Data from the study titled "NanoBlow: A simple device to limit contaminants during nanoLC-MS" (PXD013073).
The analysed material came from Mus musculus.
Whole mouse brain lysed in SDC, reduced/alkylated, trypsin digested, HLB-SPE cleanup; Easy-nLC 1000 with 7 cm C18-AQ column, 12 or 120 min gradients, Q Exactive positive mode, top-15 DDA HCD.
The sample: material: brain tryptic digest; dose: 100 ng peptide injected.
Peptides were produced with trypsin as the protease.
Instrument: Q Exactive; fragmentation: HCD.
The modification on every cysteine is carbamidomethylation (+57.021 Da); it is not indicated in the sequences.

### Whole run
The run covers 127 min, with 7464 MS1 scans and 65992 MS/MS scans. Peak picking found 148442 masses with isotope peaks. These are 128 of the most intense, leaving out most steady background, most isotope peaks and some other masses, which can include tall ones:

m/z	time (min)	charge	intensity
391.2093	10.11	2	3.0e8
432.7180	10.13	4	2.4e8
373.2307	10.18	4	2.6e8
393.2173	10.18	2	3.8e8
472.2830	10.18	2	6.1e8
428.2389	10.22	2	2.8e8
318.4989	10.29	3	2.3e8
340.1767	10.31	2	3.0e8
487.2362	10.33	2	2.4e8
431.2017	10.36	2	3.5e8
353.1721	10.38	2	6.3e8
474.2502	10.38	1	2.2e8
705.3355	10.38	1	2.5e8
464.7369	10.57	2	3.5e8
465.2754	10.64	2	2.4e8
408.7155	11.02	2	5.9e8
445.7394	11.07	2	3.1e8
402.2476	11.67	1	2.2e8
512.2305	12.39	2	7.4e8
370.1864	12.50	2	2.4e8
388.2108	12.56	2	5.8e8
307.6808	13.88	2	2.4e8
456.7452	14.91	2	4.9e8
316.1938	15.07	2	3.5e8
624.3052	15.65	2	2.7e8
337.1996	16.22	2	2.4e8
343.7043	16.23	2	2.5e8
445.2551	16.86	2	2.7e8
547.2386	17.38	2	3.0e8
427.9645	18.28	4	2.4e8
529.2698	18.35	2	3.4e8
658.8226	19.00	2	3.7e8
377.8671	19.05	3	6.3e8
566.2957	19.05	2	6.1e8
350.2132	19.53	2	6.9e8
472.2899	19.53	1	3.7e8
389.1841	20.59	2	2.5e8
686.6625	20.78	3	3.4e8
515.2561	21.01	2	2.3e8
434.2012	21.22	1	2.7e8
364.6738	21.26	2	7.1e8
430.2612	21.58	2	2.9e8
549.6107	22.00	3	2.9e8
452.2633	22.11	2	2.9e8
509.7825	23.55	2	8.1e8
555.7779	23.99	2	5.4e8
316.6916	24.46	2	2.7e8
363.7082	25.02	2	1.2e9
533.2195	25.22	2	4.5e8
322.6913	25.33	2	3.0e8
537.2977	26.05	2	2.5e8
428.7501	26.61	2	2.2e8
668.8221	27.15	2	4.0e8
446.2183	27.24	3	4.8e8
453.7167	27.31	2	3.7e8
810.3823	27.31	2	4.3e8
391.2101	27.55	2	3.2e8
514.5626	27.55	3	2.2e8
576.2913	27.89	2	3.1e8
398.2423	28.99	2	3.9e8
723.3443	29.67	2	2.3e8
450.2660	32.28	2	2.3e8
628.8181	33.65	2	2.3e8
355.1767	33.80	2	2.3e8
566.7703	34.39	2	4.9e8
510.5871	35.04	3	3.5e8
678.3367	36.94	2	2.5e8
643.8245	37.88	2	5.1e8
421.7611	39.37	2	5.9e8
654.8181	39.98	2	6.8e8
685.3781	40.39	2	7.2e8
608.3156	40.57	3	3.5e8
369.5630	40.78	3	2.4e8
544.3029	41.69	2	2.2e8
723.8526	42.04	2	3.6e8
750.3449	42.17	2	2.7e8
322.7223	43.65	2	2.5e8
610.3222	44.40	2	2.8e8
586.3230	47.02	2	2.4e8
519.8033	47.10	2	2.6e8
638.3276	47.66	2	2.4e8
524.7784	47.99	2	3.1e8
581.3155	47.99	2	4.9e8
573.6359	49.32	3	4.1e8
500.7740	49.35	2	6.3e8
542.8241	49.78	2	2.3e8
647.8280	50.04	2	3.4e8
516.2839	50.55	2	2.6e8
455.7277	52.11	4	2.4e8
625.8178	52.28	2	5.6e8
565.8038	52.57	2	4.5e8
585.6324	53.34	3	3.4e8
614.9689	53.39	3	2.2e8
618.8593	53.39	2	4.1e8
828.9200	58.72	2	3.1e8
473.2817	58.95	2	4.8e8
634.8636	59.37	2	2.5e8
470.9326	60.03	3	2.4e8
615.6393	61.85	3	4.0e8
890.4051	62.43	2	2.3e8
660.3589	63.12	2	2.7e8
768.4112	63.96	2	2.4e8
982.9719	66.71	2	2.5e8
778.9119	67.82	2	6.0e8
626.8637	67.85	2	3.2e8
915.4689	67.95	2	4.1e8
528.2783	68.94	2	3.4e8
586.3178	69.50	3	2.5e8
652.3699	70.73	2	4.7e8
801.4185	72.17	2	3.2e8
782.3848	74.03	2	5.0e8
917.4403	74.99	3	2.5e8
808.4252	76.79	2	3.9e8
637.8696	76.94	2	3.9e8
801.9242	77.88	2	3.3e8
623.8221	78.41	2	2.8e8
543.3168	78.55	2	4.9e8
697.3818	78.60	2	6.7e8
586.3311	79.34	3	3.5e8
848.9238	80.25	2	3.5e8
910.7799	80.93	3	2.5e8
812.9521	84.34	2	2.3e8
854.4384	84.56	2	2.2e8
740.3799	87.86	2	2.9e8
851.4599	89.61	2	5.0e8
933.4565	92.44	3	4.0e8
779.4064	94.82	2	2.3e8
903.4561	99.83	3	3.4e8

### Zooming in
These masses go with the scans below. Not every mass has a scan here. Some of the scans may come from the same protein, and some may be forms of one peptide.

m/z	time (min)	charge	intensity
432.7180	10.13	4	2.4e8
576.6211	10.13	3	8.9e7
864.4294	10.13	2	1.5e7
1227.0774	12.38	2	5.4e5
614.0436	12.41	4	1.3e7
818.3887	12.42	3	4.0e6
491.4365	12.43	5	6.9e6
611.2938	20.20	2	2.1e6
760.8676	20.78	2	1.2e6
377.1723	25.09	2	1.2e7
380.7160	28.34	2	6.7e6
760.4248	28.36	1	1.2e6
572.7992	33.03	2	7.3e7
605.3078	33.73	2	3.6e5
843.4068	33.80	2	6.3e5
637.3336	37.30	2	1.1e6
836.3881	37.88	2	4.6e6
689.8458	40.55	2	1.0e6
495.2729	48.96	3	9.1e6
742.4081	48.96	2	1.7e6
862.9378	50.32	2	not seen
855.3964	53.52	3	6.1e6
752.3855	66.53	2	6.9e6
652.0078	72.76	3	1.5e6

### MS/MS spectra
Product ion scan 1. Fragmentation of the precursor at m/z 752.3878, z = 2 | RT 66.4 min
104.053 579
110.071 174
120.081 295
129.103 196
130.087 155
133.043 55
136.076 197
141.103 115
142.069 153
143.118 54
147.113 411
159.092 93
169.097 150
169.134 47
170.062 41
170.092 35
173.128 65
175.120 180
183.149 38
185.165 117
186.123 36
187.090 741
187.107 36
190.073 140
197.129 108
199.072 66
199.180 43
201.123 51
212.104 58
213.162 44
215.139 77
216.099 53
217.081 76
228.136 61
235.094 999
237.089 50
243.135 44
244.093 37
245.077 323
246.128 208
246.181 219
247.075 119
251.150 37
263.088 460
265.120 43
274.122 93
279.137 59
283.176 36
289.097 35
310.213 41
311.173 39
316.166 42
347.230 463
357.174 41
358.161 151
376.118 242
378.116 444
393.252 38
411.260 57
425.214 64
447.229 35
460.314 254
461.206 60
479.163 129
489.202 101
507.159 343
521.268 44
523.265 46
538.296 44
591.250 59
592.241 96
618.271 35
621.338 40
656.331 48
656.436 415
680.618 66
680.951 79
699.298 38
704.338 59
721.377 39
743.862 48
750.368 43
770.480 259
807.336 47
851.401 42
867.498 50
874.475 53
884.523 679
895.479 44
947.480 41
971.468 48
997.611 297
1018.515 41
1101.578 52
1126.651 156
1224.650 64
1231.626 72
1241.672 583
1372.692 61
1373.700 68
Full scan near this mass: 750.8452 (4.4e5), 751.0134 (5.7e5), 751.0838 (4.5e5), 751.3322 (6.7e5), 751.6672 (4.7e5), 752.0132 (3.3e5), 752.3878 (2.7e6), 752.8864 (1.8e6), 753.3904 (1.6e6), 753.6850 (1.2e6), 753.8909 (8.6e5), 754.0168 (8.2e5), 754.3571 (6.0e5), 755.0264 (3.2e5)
What each peak is: 235.094 a2 | 884.523 y8 | 1241.672 y11 | 104.053 imm(M) | 347.230 y3 | 263.088 b2 | 378.116 b3 | 656.436 y6 | 147.113 y1 | 507.159 b4 | 245.077 b2-H2O | 997.611 y9 | 770.480 y7 | 460.314 y4 | 376.118 int. MDE | 246.181 y2 | 129.103 y1-H2O | 1126.651 y10 | 130.087 y1-NH3 | 358.161 int. DEI | 479.163 a4 | 247.075 int. MD | 185.165 int. VL-CO | 197.129 int. PV | 489.202 int. MDEI | 215.139 int. LT | 173.128 int. TV-CO | 425.214 int. NNPV | 1224.650 y11-NH3 | 228.136 int. IN | 212.104 int. NP | 411.260 int. PVLT | 201.123 int. TV | 867.498 y8-NH3 | 743.862 precursor-NH3 2+ | 169.134 int. PV-CO | 243.135 int. EI | 213.162 int. VL | 310.213 int. PVL | 621.338 y11 2+ | 311.173 int. NPV
ID: MMDEINNPVLTVK (confidence 0.99)

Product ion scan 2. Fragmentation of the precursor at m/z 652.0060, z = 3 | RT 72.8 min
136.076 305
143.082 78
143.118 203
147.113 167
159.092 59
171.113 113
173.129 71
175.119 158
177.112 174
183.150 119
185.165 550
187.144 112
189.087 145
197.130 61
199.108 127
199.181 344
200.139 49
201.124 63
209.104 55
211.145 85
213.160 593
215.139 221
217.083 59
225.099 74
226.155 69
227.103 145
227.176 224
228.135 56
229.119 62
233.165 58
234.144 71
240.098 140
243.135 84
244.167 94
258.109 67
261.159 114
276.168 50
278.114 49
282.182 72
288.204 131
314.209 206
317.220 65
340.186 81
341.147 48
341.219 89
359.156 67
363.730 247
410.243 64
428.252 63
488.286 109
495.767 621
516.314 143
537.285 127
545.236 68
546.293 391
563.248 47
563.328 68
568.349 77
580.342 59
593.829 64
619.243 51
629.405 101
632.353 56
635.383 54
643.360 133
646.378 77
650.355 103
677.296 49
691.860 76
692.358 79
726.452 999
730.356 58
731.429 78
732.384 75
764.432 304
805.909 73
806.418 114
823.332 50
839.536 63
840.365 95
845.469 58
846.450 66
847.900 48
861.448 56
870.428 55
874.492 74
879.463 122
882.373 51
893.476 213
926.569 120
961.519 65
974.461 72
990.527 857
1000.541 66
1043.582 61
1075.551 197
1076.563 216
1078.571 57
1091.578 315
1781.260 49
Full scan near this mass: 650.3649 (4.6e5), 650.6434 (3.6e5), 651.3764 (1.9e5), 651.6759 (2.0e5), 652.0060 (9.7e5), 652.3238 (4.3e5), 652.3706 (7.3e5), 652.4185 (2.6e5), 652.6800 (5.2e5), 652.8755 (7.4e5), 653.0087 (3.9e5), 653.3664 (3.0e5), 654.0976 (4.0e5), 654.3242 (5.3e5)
What each peak is: 726.452 y7 | 136.076 imm(Y) | 363.730 y7 2+ | 147.113 y1 | 189.087 b2 | 516.314 y5 | 926.569 y9 | 629.405 y6 | 840.365 b7 | 545.236 b5-H2O | 317.220 y3 | 428.252 y4-NH3 | 839.536 y8 | 823.332 b7-NH3 | 677.296 b6 | 563.248 b5
ID: STCTINYSTSLPLAQGIK (confidence 0.99)

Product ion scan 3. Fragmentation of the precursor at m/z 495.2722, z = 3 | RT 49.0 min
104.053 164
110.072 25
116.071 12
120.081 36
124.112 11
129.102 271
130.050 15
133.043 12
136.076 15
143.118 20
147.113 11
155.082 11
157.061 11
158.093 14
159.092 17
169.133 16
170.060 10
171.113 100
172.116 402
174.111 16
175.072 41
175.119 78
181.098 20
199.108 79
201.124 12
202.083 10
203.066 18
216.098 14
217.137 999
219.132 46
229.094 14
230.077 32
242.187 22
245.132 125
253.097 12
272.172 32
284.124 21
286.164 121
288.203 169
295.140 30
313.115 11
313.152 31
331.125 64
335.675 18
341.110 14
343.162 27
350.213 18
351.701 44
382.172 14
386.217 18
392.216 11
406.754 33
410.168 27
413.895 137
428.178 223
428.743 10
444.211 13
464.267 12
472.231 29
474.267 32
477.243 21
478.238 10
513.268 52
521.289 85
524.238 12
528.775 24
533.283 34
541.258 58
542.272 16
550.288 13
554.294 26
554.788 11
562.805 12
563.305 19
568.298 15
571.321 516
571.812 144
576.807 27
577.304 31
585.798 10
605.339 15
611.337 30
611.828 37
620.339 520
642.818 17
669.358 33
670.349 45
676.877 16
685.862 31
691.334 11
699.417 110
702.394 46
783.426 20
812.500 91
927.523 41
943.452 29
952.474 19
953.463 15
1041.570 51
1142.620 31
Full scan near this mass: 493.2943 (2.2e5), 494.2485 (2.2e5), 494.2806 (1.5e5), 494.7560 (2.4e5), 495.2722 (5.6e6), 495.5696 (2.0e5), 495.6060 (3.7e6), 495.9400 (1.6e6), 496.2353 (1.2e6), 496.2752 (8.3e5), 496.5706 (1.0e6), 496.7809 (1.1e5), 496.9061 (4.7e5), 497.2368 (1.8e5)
What each peak is: 217.137 a2 | 620.339 y11 2+ | 571.321 y5 | 428.178 int. PTND | 288.203 y2 | 104.053 imm(M) | 571.812 y10 2+ | 413.895 y11 3+ | 245.132 b2 | 286.164 y5 2+ | 699.417 y6 | 171.113 int. PT-CO | 812.500 y7 | 521.289 y9 2+ | 199.108 int. PT | 175.119 y1 | 331.125 int. TND | 1041.570 y9 | 927.523 y8 | 611.828 y11-NH3 2+ | 406.754 y7 2+ | 669.358 int. PTNDLK | 474.267 y4 | 230.077 int. ND | 1142.620 y10 | 313.152 int. PTN | 611.337 y11-H2O 2+ | 295.140 int. PTN-H2O | 343.162 int. NDL | 554.294 y5-NH3 | 242.187 int. LK | 284.124 int. PGE | 181.098 int. PT-H2O | 350.213 y6 2+ | 676.877 y12 2+ | 216.098 int. TN | 158.093 y1-NH3 | 444.211 int. TNDL | 562.805 y10-H2O 2+ | 464.267 y8 2+ | 313.115 int. TND-H2O | 155.082 int. PG | 202.083 int. ND-CO
ID: MIPTNDLKPGELR (confidence 0.99)

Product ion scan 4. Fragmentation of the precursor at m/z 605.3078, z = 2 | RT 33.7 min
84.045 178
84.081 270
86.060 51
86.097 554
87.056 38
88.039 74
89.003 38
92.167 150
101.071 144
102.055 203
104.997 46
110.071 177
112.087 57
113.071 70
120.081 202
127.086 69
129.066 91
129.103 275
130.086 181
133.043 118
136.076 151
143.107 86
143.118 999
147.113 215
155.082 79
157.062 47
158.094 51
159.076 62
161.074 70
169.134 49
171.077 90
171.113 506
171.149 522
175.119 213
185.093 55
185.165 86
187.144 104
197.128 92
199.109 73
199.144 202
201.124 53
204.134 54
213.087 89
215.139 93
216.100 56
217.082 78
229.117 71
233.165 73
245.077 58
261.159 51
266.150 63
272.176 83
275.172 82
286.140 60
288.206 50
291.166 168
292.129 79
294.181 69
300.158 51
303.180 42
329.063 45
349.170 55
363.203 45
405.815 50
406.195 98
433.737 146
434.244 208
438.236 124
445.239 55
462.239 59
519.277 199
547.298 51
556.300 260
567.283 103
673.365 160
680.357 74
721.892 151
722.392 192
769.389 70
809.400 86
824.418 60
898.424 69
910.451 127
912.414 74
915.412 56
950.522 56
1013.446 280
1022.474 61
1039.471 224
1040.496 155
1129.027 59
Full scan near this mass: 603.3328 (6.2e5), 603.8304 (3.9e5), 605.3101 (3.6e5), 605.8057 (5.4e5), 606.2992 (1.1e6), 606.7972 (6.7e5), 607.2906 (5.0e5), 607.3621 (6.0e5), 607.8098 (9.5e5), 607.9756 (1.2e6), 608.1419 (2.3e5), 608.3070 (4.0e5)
What each peak is: 143.118 a2 | 86.097 imm(L/I) | 171.113 b2 | 129.103 y1-H2O | 84.081 imm(K-NH3) | 147.113 y1 | 102.055 imm(E) | 130.086 y1-NH3 | 84.045 imm(E-H2O) | 136.076 imm(Y) | 101.071 imm(Q) | 910.451 y7 | 438.236 y3 | 567.283 y4 | 809.400 y6 | 275.172 y2 | 680.357 y5 | 1022.474 y8-NH3 | 300.158 b3
ID: AVETELEYQK (confidence 0.99)

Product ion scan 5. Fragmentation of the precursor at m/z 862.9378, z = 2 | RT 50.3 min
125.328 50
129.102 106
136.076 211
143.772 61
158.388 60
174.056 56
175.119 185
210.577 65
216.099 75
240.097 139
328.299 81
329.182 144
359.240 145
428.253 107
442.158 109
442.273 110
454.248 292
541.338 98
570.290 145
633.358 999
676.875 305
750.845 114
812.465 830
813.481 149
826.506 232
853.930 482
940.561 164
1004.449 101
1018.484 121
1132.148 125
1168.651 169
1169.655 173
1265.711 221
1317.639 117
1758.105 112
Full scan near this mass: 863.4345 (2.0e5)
What each peak is: 633.358 y12 2+ | 812.465 y8 | 853.930 precursor-H2O 2+ | 676.875 y13 2+ | 454.248 int. PPMK | 1265.711 y12 | 175.119 y1 | 1169.655 y11 isotope | 1168.651 y11 | 940.561 y9 | 359.240 y3 | 240.097 b2-H2O | 442.158 b4-H2O
ID: EQDSPPMKPGALDAIR (confidence 0.90)

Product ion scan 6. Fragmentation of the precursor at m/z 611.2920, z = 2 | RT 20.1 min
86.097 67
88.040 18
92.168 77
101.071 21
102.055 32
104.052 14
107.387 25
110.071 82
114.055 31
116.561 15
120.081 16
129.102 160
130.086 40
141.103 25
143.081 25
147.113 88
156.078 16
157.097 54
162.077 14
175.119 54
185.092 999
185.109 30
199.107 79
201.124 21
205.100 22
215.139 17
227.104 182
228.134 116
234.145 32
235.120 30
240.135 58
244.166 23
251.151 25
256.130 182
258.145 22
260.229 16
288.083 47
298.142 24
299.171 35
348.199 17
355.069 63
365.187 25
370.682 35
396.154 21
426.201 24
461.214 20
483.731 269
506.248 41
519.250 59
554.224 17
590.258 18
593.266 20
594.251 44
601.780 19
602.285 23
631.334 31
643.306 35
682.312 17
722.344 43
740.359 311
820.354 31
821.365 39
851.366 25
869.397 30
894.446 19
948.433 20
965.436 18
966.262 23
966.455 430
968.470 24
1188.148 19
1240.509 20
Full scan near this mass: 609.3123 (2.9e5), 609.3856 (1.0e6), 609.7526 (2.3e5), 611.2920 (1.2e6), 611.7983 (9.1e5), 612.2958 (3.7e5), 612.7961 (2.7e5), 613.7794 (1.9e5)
What each peak is: 185.092 b2 | 966.455 y8 | 740.359 y6 | 483.731 y8 2+ | 256.130 b3 | 227.104 int. PE | 129.102 y1-H2O | 228.134 a3 | 147.113 y1 | 110.071 imm(H) | 199.107 int. PE-CO | 519.250 y9 2+ | 240.135 int. AAP | 157.097 a2 | 594.251 int. PHETE | 722.344 y6-H2O | 506.248 y4 | 130.086 y1-NH3 | 643.306 y5 | 370.682 y6 2+ | 102.055 imm(E) | 114.055 b1 | 235.120 int. PH | 869.397 y7 | 143.081 int. AA | 426.201 y7-H2O 2+ | 298.142 int. APE | 602.285 precursor-H2O 2+ | 258.145 y2-H2O | 461.214 int. PEPH | 590.258 int. PEPHE
ID: (ac)-AAAPEPHETEK (confidence 0.99)

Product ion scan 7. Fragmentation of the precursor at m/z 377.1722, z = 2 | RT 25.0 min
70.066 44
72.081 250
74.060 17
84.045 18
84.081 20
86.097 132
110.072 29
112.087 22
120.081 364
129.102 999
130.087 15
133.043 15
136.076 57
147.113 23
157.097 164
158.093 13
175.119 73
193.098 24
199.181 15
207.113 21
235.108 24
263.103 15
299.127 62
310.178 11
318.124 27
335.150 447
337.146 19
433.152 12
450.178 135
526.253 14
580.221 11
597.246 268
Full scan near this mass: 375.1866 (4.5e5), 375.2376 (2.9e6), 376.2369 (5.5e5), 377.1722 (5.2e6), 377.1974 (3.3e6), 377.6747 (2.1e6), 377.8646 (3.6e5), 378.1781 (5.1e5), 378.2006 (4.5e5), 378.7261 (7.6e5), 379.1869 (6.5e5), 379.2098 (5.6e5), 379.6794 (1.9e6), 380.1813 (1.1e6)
What each peak is: 450.178 b5 | 175.119 y1 | 112.087 imm(R-NH3) | 84.045 imm(E-H2O) | 74.060 imm(T) | 158.093 y1-NH3
ID: STSSSER (confidence 0.90)

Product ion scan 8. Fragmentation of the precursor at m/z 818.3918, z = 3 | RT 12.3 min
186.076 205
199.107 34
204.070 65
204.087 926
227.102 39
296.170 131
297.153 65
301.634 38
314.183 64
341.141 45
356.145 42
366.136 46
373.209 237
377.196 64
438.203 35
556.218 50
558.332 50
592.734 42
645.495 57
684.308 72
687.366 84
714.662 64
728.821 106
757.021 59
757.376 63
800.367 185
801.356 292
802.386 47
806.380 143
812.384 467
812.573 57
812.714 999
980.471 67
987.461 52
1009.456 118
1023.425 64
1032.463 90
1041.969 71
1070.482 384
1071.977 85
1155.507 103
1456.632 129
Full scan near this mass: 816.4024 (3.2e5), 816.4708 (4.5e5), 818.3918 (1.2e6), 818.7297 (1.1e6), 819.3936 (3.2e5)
What each peak is: 812.714 precursor-NH3 3+ | 812.384 precursor-H2O 3+ | 1070.482 y19 2+ | 373.209 y3 | 296.170 b3-H2O | 1456.632 y13 | 728.821 y13 2+ | 1032.463 b19-NH3 2+ | 687.366 y6 | 980.471 b9-NH3 | 297.153 b3-NH3 | 314.183 b3 | 987.461 y9 | 558.332 y5 | 556.218 int. PEEEA | 802.386 y7 | 356.145 int. PEE | 227.102 int. PE | 199.107 int. PE-CO
ID: QGKPEEEAKPDEQGQDEGKPEK (confidence 0.90)

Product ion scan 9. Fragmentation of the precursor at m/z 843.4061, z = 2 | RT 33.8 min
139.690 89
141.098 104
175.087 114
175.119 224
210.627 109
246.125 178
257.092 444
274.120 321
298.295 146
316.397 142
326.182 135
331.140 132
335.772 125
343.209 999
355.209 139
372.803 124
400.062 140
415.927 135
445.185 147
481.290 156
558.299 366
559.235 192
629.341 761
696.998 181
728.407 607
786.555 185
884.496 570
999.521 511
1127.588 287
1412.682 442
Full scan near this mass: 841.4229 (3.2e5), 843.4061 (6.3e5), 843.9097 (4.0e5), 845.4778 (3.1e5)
What each peak is: 343.209 y3 | 629.341 y6 | 728.407 y7 | 884.496 y9 | 999.521 y10 | 1412.682 y14 | 558.299 y5 | 274.120 b2 | 1127.588 y11 | 175.119 y1 | 559.235 b5 | 246.125 a2 | 445.185 b4 | 326.182 y3-NH3 | 331.140 b3
ID: AW(ox)GNNQDGVVASQPAR (confidence 0.75)

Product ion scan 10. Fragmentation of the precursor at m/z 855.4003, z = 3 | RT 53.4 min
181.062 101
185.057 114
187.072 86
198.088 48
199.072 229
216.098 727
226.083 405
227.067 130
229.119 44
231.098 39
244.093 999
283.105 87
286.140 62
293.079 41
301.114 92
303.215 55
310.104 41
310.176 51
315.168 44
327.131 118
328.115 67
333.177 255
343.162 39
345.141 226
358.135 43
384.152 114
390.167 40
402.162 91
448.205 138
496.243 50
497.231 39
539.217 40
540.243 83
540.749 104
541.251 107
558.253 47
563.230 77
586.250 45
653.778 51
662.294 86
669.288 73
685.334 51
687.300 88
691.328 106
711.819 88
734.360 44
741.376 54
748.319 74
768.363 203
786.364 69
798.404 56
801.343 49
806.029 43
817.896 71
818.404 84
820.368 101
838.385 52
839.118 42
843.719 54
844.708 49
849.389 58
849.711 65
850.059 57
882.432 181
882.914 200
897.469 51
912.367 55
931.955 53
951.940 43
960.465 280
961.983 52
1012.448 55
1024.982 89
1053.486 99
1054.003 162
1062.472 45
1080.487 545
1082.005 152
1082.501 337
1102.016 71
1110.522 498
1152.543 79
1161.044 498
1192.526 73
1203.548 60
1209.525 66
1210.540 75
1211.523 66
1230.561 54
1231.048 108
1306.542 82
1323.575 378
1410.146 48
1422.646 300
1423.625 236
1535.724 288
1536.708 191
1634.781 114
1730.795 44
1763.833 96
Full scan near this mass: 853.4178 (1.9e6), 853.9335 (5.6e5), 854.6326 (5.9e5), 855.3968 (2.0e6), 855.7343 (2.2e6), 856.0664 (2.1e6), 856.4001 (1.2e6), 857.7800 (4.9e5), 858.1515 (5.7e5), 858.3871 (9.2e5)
What each peak is: 244.093 b2 | 216.098 a2 | 1080.487 y9 | 1161.044 y22 2+ | 1110.522 y21 2+ | 226.083 b2-H2O | 1323.575 y11 | 1082.501 y20 2+ isotope | 1422.646 y12 | 1535.724 y13 | 960.465 y17 2+ | 333.177 y3 | 345.141 b3 | 768.363 y13 2+ | 882.432 y15 2+ | 1082.005 y20 2+ | 448.205 y4 | 227.067 b2-NH3 | 327.131 b3-H2O | 384.152 b4-H2O | 1634.781 y14 | 541.251 y9 2+ isotope | 691.328 y6 | 540.749 y9 2+ | 820.368 y7 | 1053.486 y19 2+ | 1763.833 y15 | 301.114 int. GGGE | 402.162 b4 | 1024.982 y18 2+ | 711.819 y12 2+ | 187.072 int. GE | 662.294 y11 2+ | 818.404 y14 2+ isotope | 1306.542 y11-NH3 | 1152.543 y22-NH3 2+ | 563.230 y5 | 748.319 int. PYEKDD | 1102.016 y21-NH3 2+ | 817.896 y14 2+ | 328.115 b3-NH3 | 1209.525 y10 | 849.711 precursor-NH3 3+ | 286.140 int. EGV | 849.389 precursor-H2O 3+ | 912.367 b10-H2O | 931.955 y16 2+ | 653.778 y11-NH3 2+ | 801.343 b9 | 1062.472 y9-H2O | 315.168 y3-H2O | 229.119 int. VE | 951.940 y17-NH3 2+ | 390.167 int. EPY | 231.098 int. ET | 343.162 int. VNE
ID: NETGGGEGVEVLVNEPYEKDDGEK (confidence 0.99)

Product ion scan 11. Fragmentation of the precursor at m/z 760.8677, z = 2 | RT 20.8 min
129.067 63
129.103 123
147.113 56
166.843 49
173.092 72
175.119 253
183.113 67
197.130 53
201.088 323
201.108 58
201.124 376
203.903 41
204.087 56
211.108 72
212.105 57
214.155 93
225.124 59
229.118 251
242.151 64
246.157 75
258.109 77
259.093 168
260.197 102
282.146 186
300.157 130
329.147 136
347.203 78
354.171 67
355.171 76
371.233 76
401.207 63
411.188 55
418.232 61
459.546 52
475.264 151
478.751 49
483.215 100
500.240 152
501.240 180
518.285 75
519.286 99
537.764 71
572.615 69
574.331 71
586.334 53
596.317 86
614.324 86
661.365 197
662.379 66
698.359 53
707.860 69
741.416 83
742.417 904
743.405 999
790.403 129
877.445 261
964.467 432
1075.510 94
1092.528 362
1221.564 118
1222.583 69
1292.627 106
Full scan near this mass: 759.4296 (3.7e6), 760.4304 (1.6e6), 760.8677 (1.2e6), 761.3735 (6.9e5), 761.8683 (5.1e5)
What each peak is: 964.467 y9 | 201.124 a2 | 1092.528 y10 | 877.445 y8 | 175.119 y1 | 229.118 b2 | 661.365 y6 | 282.146 b3-H2O | 475.264 y4 | 329.147 int. AEQ | 300.157 b3 | 790.403 y7 | 1221.564 y11 | 1292.627 y12 | 1075.510 y10-NH3 | 347.203 y3 | 246.157 y2 | 211.108 b2-H2O | 574.331 y5 | 537.764 y10-H2O 2+ | 411.188 b4-H2O
ID: EVAEQSSESVQTAR (confidence 0.99)

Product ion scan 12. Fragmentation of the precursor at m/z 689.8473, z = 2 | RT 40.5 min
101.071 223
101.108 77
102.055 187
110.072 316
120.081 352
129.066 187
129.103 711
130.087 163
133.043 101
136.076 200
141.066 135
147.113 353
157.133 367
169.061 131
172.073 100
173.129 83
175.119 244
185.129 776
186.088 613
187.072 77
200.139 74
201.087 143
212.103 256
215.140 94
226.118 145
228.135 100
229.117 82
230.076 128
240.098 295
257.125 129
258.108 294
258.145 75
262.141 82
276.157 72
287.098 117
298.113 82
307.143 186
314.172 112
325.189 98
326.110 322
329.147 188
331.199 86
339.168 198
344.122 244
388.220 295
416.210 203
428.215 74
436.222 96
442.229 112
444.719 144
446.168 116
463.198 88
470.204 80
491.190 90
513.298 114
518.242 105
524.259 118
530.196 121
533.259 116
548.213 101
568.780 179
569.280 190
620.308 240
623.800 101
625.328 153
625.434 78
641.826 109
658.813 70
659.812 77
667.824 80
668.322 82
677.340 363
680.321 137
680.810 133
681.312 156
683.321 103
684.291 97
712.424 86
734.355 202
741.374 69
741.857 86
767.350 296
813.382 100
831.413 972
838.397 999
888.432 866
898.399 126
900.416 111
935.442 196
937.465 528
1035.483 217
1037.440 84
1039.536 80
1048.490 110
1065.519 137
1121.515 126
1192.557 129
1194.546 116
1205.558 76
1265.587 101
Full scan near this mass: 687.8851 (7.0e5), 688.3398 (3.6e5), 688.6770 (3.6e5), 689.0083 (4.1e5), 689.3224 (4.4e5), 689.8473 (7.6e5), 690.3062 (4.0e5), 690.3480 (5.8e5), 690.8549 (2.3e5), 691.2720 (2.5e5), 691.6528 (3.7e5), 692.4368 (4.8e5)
What each peak is: 838.397 y7 | 185.129 b2 | 129.103 y1-H2O | 937.465 y8 | 157.133 a2 | 147.113 y1 | 120.081 imm(F) | 767.350 y6 | 101.071 imm(Q) | 329.147 int. AEQ | 102.055 imm(E) | 130.087 y1-NH3 | 680.321 y5 | 1065.519 y9 | 524.259 y9-H2O 2+ | 1194.546 y10 | 533.259 y4 | 442.229 b4 | 314.172 b3 | 1048.490 y9-NH3 | 1265.587 y11 | 101.108 imm(K) | 258.145 y2-H2O | 428.215 int. AEQV | 276.157 y2
ID: IAEQVASFQEEK (confidence 0.99)

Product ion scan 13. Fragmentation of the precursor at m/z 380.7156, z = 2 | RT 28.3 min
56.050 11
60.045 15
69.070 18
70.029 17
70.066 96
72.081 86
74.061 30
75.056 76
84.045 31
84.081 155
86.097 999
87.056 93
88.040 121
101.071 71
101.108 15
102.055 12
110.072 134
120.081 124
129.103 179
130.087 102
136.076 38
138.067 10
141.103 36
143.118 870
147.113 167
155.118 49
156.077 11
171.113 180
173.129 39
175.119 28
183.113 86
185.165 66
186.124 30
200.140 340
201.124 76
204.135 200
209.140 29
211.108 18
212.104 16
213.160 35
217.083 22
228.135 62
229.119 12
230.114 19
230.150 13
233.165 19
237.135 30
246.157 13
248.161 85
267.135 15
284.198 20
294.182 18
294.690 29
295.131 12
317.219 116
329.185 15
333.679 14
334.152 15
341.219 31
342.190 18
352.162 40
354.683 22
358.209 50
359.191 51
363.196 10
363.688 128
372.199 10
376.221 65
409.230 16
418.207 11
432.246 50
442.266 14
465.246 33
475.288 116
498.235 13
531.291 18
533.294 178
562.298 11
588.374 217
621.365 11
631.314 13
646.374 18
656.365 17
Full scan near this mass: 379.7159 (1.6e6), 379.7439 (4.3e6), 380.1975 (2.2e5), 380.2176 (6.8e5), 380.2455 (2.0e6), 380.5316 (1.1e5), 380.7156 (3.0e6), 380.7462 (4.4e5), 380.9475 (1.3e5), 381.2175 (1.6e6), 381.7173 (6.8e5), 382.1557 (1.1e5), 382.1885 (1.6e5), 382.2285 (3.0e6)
What each peak is: 86.097 imm(L/I) | 200.140 a2 | 204.135 y2 | 129.103 y1-H2O | 533.294 y5 | 147.113 y1 | 84.081 imm(K-NH3) | 88.040 imm(D) | 317.219 y3 | 130.087 y1-NH3 | 87.056 a1 | 228.135 b2 | 432.246 y4 | 186.124 y2-H2O | 74.061 imm(T) | 646.374 y6 | 211.108 b2-NH3 | 101.108 imm(K) | 329.185 b3 | 372.199 precursor-NH3 2+
ID: NLTDLGK (confidence 0.99)

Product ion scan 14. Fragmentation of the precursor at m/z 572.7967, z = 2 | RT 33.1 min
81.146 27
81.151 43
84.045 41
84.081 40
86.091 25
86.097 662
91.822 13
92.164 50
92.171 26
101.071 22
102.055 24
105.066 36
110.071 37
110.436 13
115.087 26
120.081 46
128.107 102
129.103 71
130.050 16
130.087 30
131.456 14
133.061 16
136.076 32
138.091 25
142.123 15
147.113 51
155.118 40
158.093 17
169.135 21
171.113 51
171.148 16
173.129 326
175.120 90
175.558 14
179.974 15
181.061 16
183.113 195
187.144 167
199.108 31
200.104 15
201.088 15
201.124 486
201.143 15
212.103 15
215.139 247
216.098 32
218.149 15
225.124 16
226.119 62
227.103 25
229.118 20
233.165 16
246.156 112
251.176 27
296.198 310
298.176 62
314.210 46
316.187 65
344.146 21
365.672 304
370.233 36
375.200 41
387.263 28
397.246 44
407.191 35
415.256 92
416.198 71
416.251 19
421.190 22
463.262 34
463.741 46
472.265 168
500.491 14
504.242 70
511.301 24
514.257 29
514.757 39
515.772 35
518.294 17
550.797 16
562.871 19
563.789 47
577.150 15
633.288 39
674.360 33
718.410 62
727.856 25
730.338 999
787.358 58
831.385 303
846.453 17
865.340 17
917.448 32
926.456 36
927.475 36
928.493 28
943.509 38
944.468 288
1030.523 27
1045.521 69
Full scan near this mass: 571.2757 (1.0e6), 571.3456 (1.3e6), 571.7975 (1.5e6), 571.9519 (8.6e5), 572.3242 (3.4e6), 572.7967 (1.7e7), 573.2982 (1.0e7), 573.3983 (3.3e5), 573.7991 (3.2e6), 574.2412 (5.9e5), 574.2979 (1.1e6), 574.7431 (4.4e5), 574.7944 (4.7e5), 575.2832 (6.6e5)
What each peak is: 730.338 y6 | 86.097 imm(L/I) | 201.124 b2 | 173.129 a2 | 296.198 b3-H2O | 365.672 y6 2+ | 831.385 y7 | 944.468 y8 | 215.139 int. TL | 183.113 b2-H2O | 187.144 int. TL-CO | 246.156 y2 | 415.256 b4 | 175.120 y1 | 416.198 y7 2+ | 504.242 y4 | 1045.521 y9 | 316.187 int. TLT | 298.176 int. TLT-H2O | 171.113 int. TP-CO | 563.789 precursor-H2O 2+ | 314.210 b3 | 397.246 b4-H2O | 375.200 y3 | 84.045 imm(E-H2O) | 633.288 y5 | 926.456 y8-H2O | 407.191 y7-H2O 2+ | 199.108 int. TP | 514.257 y9-H2O 2+ | 387.263 a4 | 227.103 int. PE | 102.055 imm(E) | 158.093 y1-NH3 | 201.088 int. EA
ID: VTLTPEEEAR (confidence 0.99)

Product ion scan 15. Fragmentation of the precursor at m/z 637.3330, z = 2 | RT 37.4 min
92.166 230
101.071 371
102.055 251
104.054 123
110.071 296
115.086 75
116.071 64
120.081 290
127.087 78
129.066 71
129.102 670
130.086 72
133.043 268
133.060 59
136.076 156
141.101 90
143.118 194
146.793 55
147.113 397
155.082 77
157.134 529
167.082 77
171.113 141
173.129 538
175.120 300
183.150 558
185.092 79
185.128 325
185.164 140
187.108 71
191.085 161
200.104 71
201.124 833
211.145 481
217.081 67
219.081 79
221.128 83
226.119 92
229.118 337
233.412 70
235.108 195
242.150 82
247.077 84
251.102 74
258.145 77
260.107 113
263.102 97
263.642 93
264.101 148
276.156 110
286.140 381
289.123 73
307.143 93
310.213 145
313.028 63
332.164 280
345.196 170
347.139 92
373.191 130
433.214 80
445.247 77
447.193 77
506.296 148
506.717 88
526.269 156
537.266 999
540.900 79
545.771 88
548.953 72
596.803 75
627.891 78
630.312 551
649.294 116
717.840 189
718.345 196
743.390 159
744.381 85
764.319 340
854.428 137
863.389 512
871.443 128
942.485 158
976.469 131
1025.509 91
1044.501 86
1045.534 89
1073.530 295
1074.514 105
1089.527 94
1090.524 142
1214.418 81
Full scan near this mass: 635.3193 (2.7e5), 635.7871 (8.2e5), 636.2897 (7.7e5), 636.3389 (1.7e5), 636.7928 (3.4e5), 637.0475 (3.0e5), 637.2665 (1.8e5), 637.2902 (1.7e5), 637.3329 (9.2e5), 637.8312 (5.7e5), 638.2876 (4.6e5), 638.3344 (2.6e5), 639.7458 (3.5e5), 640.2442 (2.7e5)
What each peak is: 129.102 y1-H2O | 630.312 y5 | 157.134 a2 | 147.113 y1 | 101.071 imm(Q) | 185.128 b2 | 332.164 b3 | 102.055 imm(E) | 743.390 y6 | 942.485 y8 | 854.428 y7-NH3 | 871.443 y7 | 104.054 imm(M) | 276.156 y2 | 1089.527 y9 | 307.143 y5-NH3 2+ | 258.145 y2-H2O | 130.086 y1-NH3
ID: AIM(ox)AQLPQEEK (confidence 0.85)

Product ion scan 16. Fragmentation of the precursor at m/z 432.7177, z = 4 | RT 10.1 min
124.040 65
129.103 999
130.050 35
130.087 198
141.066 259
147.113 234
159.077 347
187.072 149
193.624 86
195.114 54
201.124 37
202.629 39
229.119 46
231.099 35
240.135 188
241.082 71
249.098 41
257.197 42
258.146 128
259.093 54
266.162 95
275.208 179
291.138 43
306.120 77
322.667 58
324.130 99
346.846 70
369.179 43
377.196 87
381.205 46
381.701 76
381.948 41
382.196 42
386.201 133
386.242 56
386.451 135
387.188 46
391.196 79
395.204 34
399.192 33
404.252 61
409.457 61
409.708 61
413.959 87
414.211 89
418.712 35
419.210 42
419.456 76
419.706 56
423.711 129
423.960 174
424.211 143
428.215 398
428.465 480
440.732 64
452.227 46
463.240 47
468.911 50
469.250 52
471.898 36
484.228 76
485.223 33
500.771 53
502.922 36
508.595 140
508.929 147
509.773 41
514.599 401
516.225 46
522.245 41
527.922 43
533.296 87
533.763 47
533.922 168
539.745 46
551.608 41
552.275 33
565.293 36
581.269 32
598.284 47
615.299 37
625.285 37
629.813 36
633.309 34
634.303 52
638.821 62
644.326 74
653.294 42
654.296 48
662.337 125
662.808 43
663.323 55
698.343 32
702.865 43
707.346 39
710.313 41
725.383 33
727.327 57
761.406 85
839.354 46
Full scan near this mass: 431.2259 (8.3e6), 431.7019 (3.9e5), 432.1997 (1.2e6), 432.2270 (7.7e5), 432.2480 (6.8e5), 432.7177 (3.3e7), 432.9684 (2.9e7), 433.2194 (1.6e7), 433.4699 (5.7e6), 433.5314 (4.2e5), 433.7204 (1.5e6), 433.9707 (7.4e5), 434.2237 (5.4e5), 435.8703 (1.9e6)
What each peak is: 129.103 y1-H2O | 428.465 precursor-H2O 4+ isotope | 428.215 precursor-H2O 4+ | 147.113 y1 | 130.087 y1-NH3 | 258.146 y2-H2O | 662.337 y5 | 533.296 y4 | 761.406 y6 | 644.326 y5-H2O | 322.667 y5-H2O 2+ | 381.205 y6 2+ | 387.188 y3-H2O | 229.119 b2 | 201.124 a2
ID: LDDYFIAEVEKEEK (confidence 0.90)

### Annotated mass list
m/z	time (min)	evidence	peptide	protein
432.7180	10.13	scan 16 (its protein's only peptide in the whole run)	LDDYFIAEVEKEEK	Ylpm1 (rests on one peptide)
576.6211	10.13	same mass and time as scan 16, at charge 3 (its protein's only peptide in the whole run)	LDDYFIAEVEKEEK	Ylpm1 (rests on one peptide)
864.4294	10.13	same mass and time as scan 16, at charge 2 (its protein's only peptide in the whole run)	LDDYFIAEVEKEEK	Ylpm1 (rests on one peptide)
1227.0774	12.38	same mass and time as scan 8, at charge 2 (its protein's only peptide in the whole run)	QGKPEEEAKPDEQGQDEGKPEK	Tceal3 (rests on one peptide)
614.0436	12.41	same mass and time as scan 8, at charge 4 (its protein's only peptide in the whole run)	QGKPEEEAKPDEQGQDEGKPEK	Tceal3 (rests on one peptide)
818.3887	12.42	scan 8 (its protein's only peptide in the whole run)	QGKPEEEAKPDEQGQDEGKPEK	Tceal3 (rests on one peptide)
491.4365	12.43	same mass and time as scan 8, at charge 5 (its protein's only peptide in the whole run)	QGKPEEEAKPDEQGQDEGKPEK	Tceal3 (rests on one peptide)
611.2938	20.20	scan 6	(ac)-AAAPEPHETEK	Cox20
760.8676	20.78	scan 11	EVAEQSSESVQTAR	Epn2
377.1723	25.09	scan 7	STSSSER	Mtmr2
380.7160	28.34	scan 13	NLTDLGK	Snap25
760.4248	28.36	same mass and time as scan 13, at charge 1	NLTDLGK	Snap25
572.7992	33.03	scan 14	VTLTPEEEAR	Ldha
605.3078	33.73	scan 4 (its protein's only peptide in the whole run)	AVETELEYQK	Daam1 (rests on one peptide)
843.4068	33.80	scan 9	AW(ox)GNNQDGVVASQPAR (uncertain)	Snap25, if the peptide is right
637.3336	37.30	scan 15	AIM(ox)AQLPQEEK	Ctnna2
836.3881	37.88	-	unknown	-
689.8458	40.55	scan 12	IAEQVASFQEEK	Ctnna1
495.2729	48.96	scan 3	MIPTNDLKPGELR	Mtco2
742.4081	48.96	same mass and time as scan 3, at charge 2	MIPTNDLKPGELR	Mtco2
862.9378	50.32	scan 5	EQDSPPMKPGALDAIR	Rtn1
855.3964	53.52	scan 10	NETGGGEGVEVLVNEPYEKDDGEK	Pitpna
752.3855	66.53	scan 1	MMDEINNPVLTVK	Mtco2
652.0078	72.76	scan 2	STCTINYSTSLPLAQGIK	Aldh7a1

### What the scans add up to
- Scans 1 and 3: 2 peptides of Cytochrome c oxidase subunit 2 (Mtco2, P00405). These scans cover residues 86-98 and 122-134 of its 227 residues.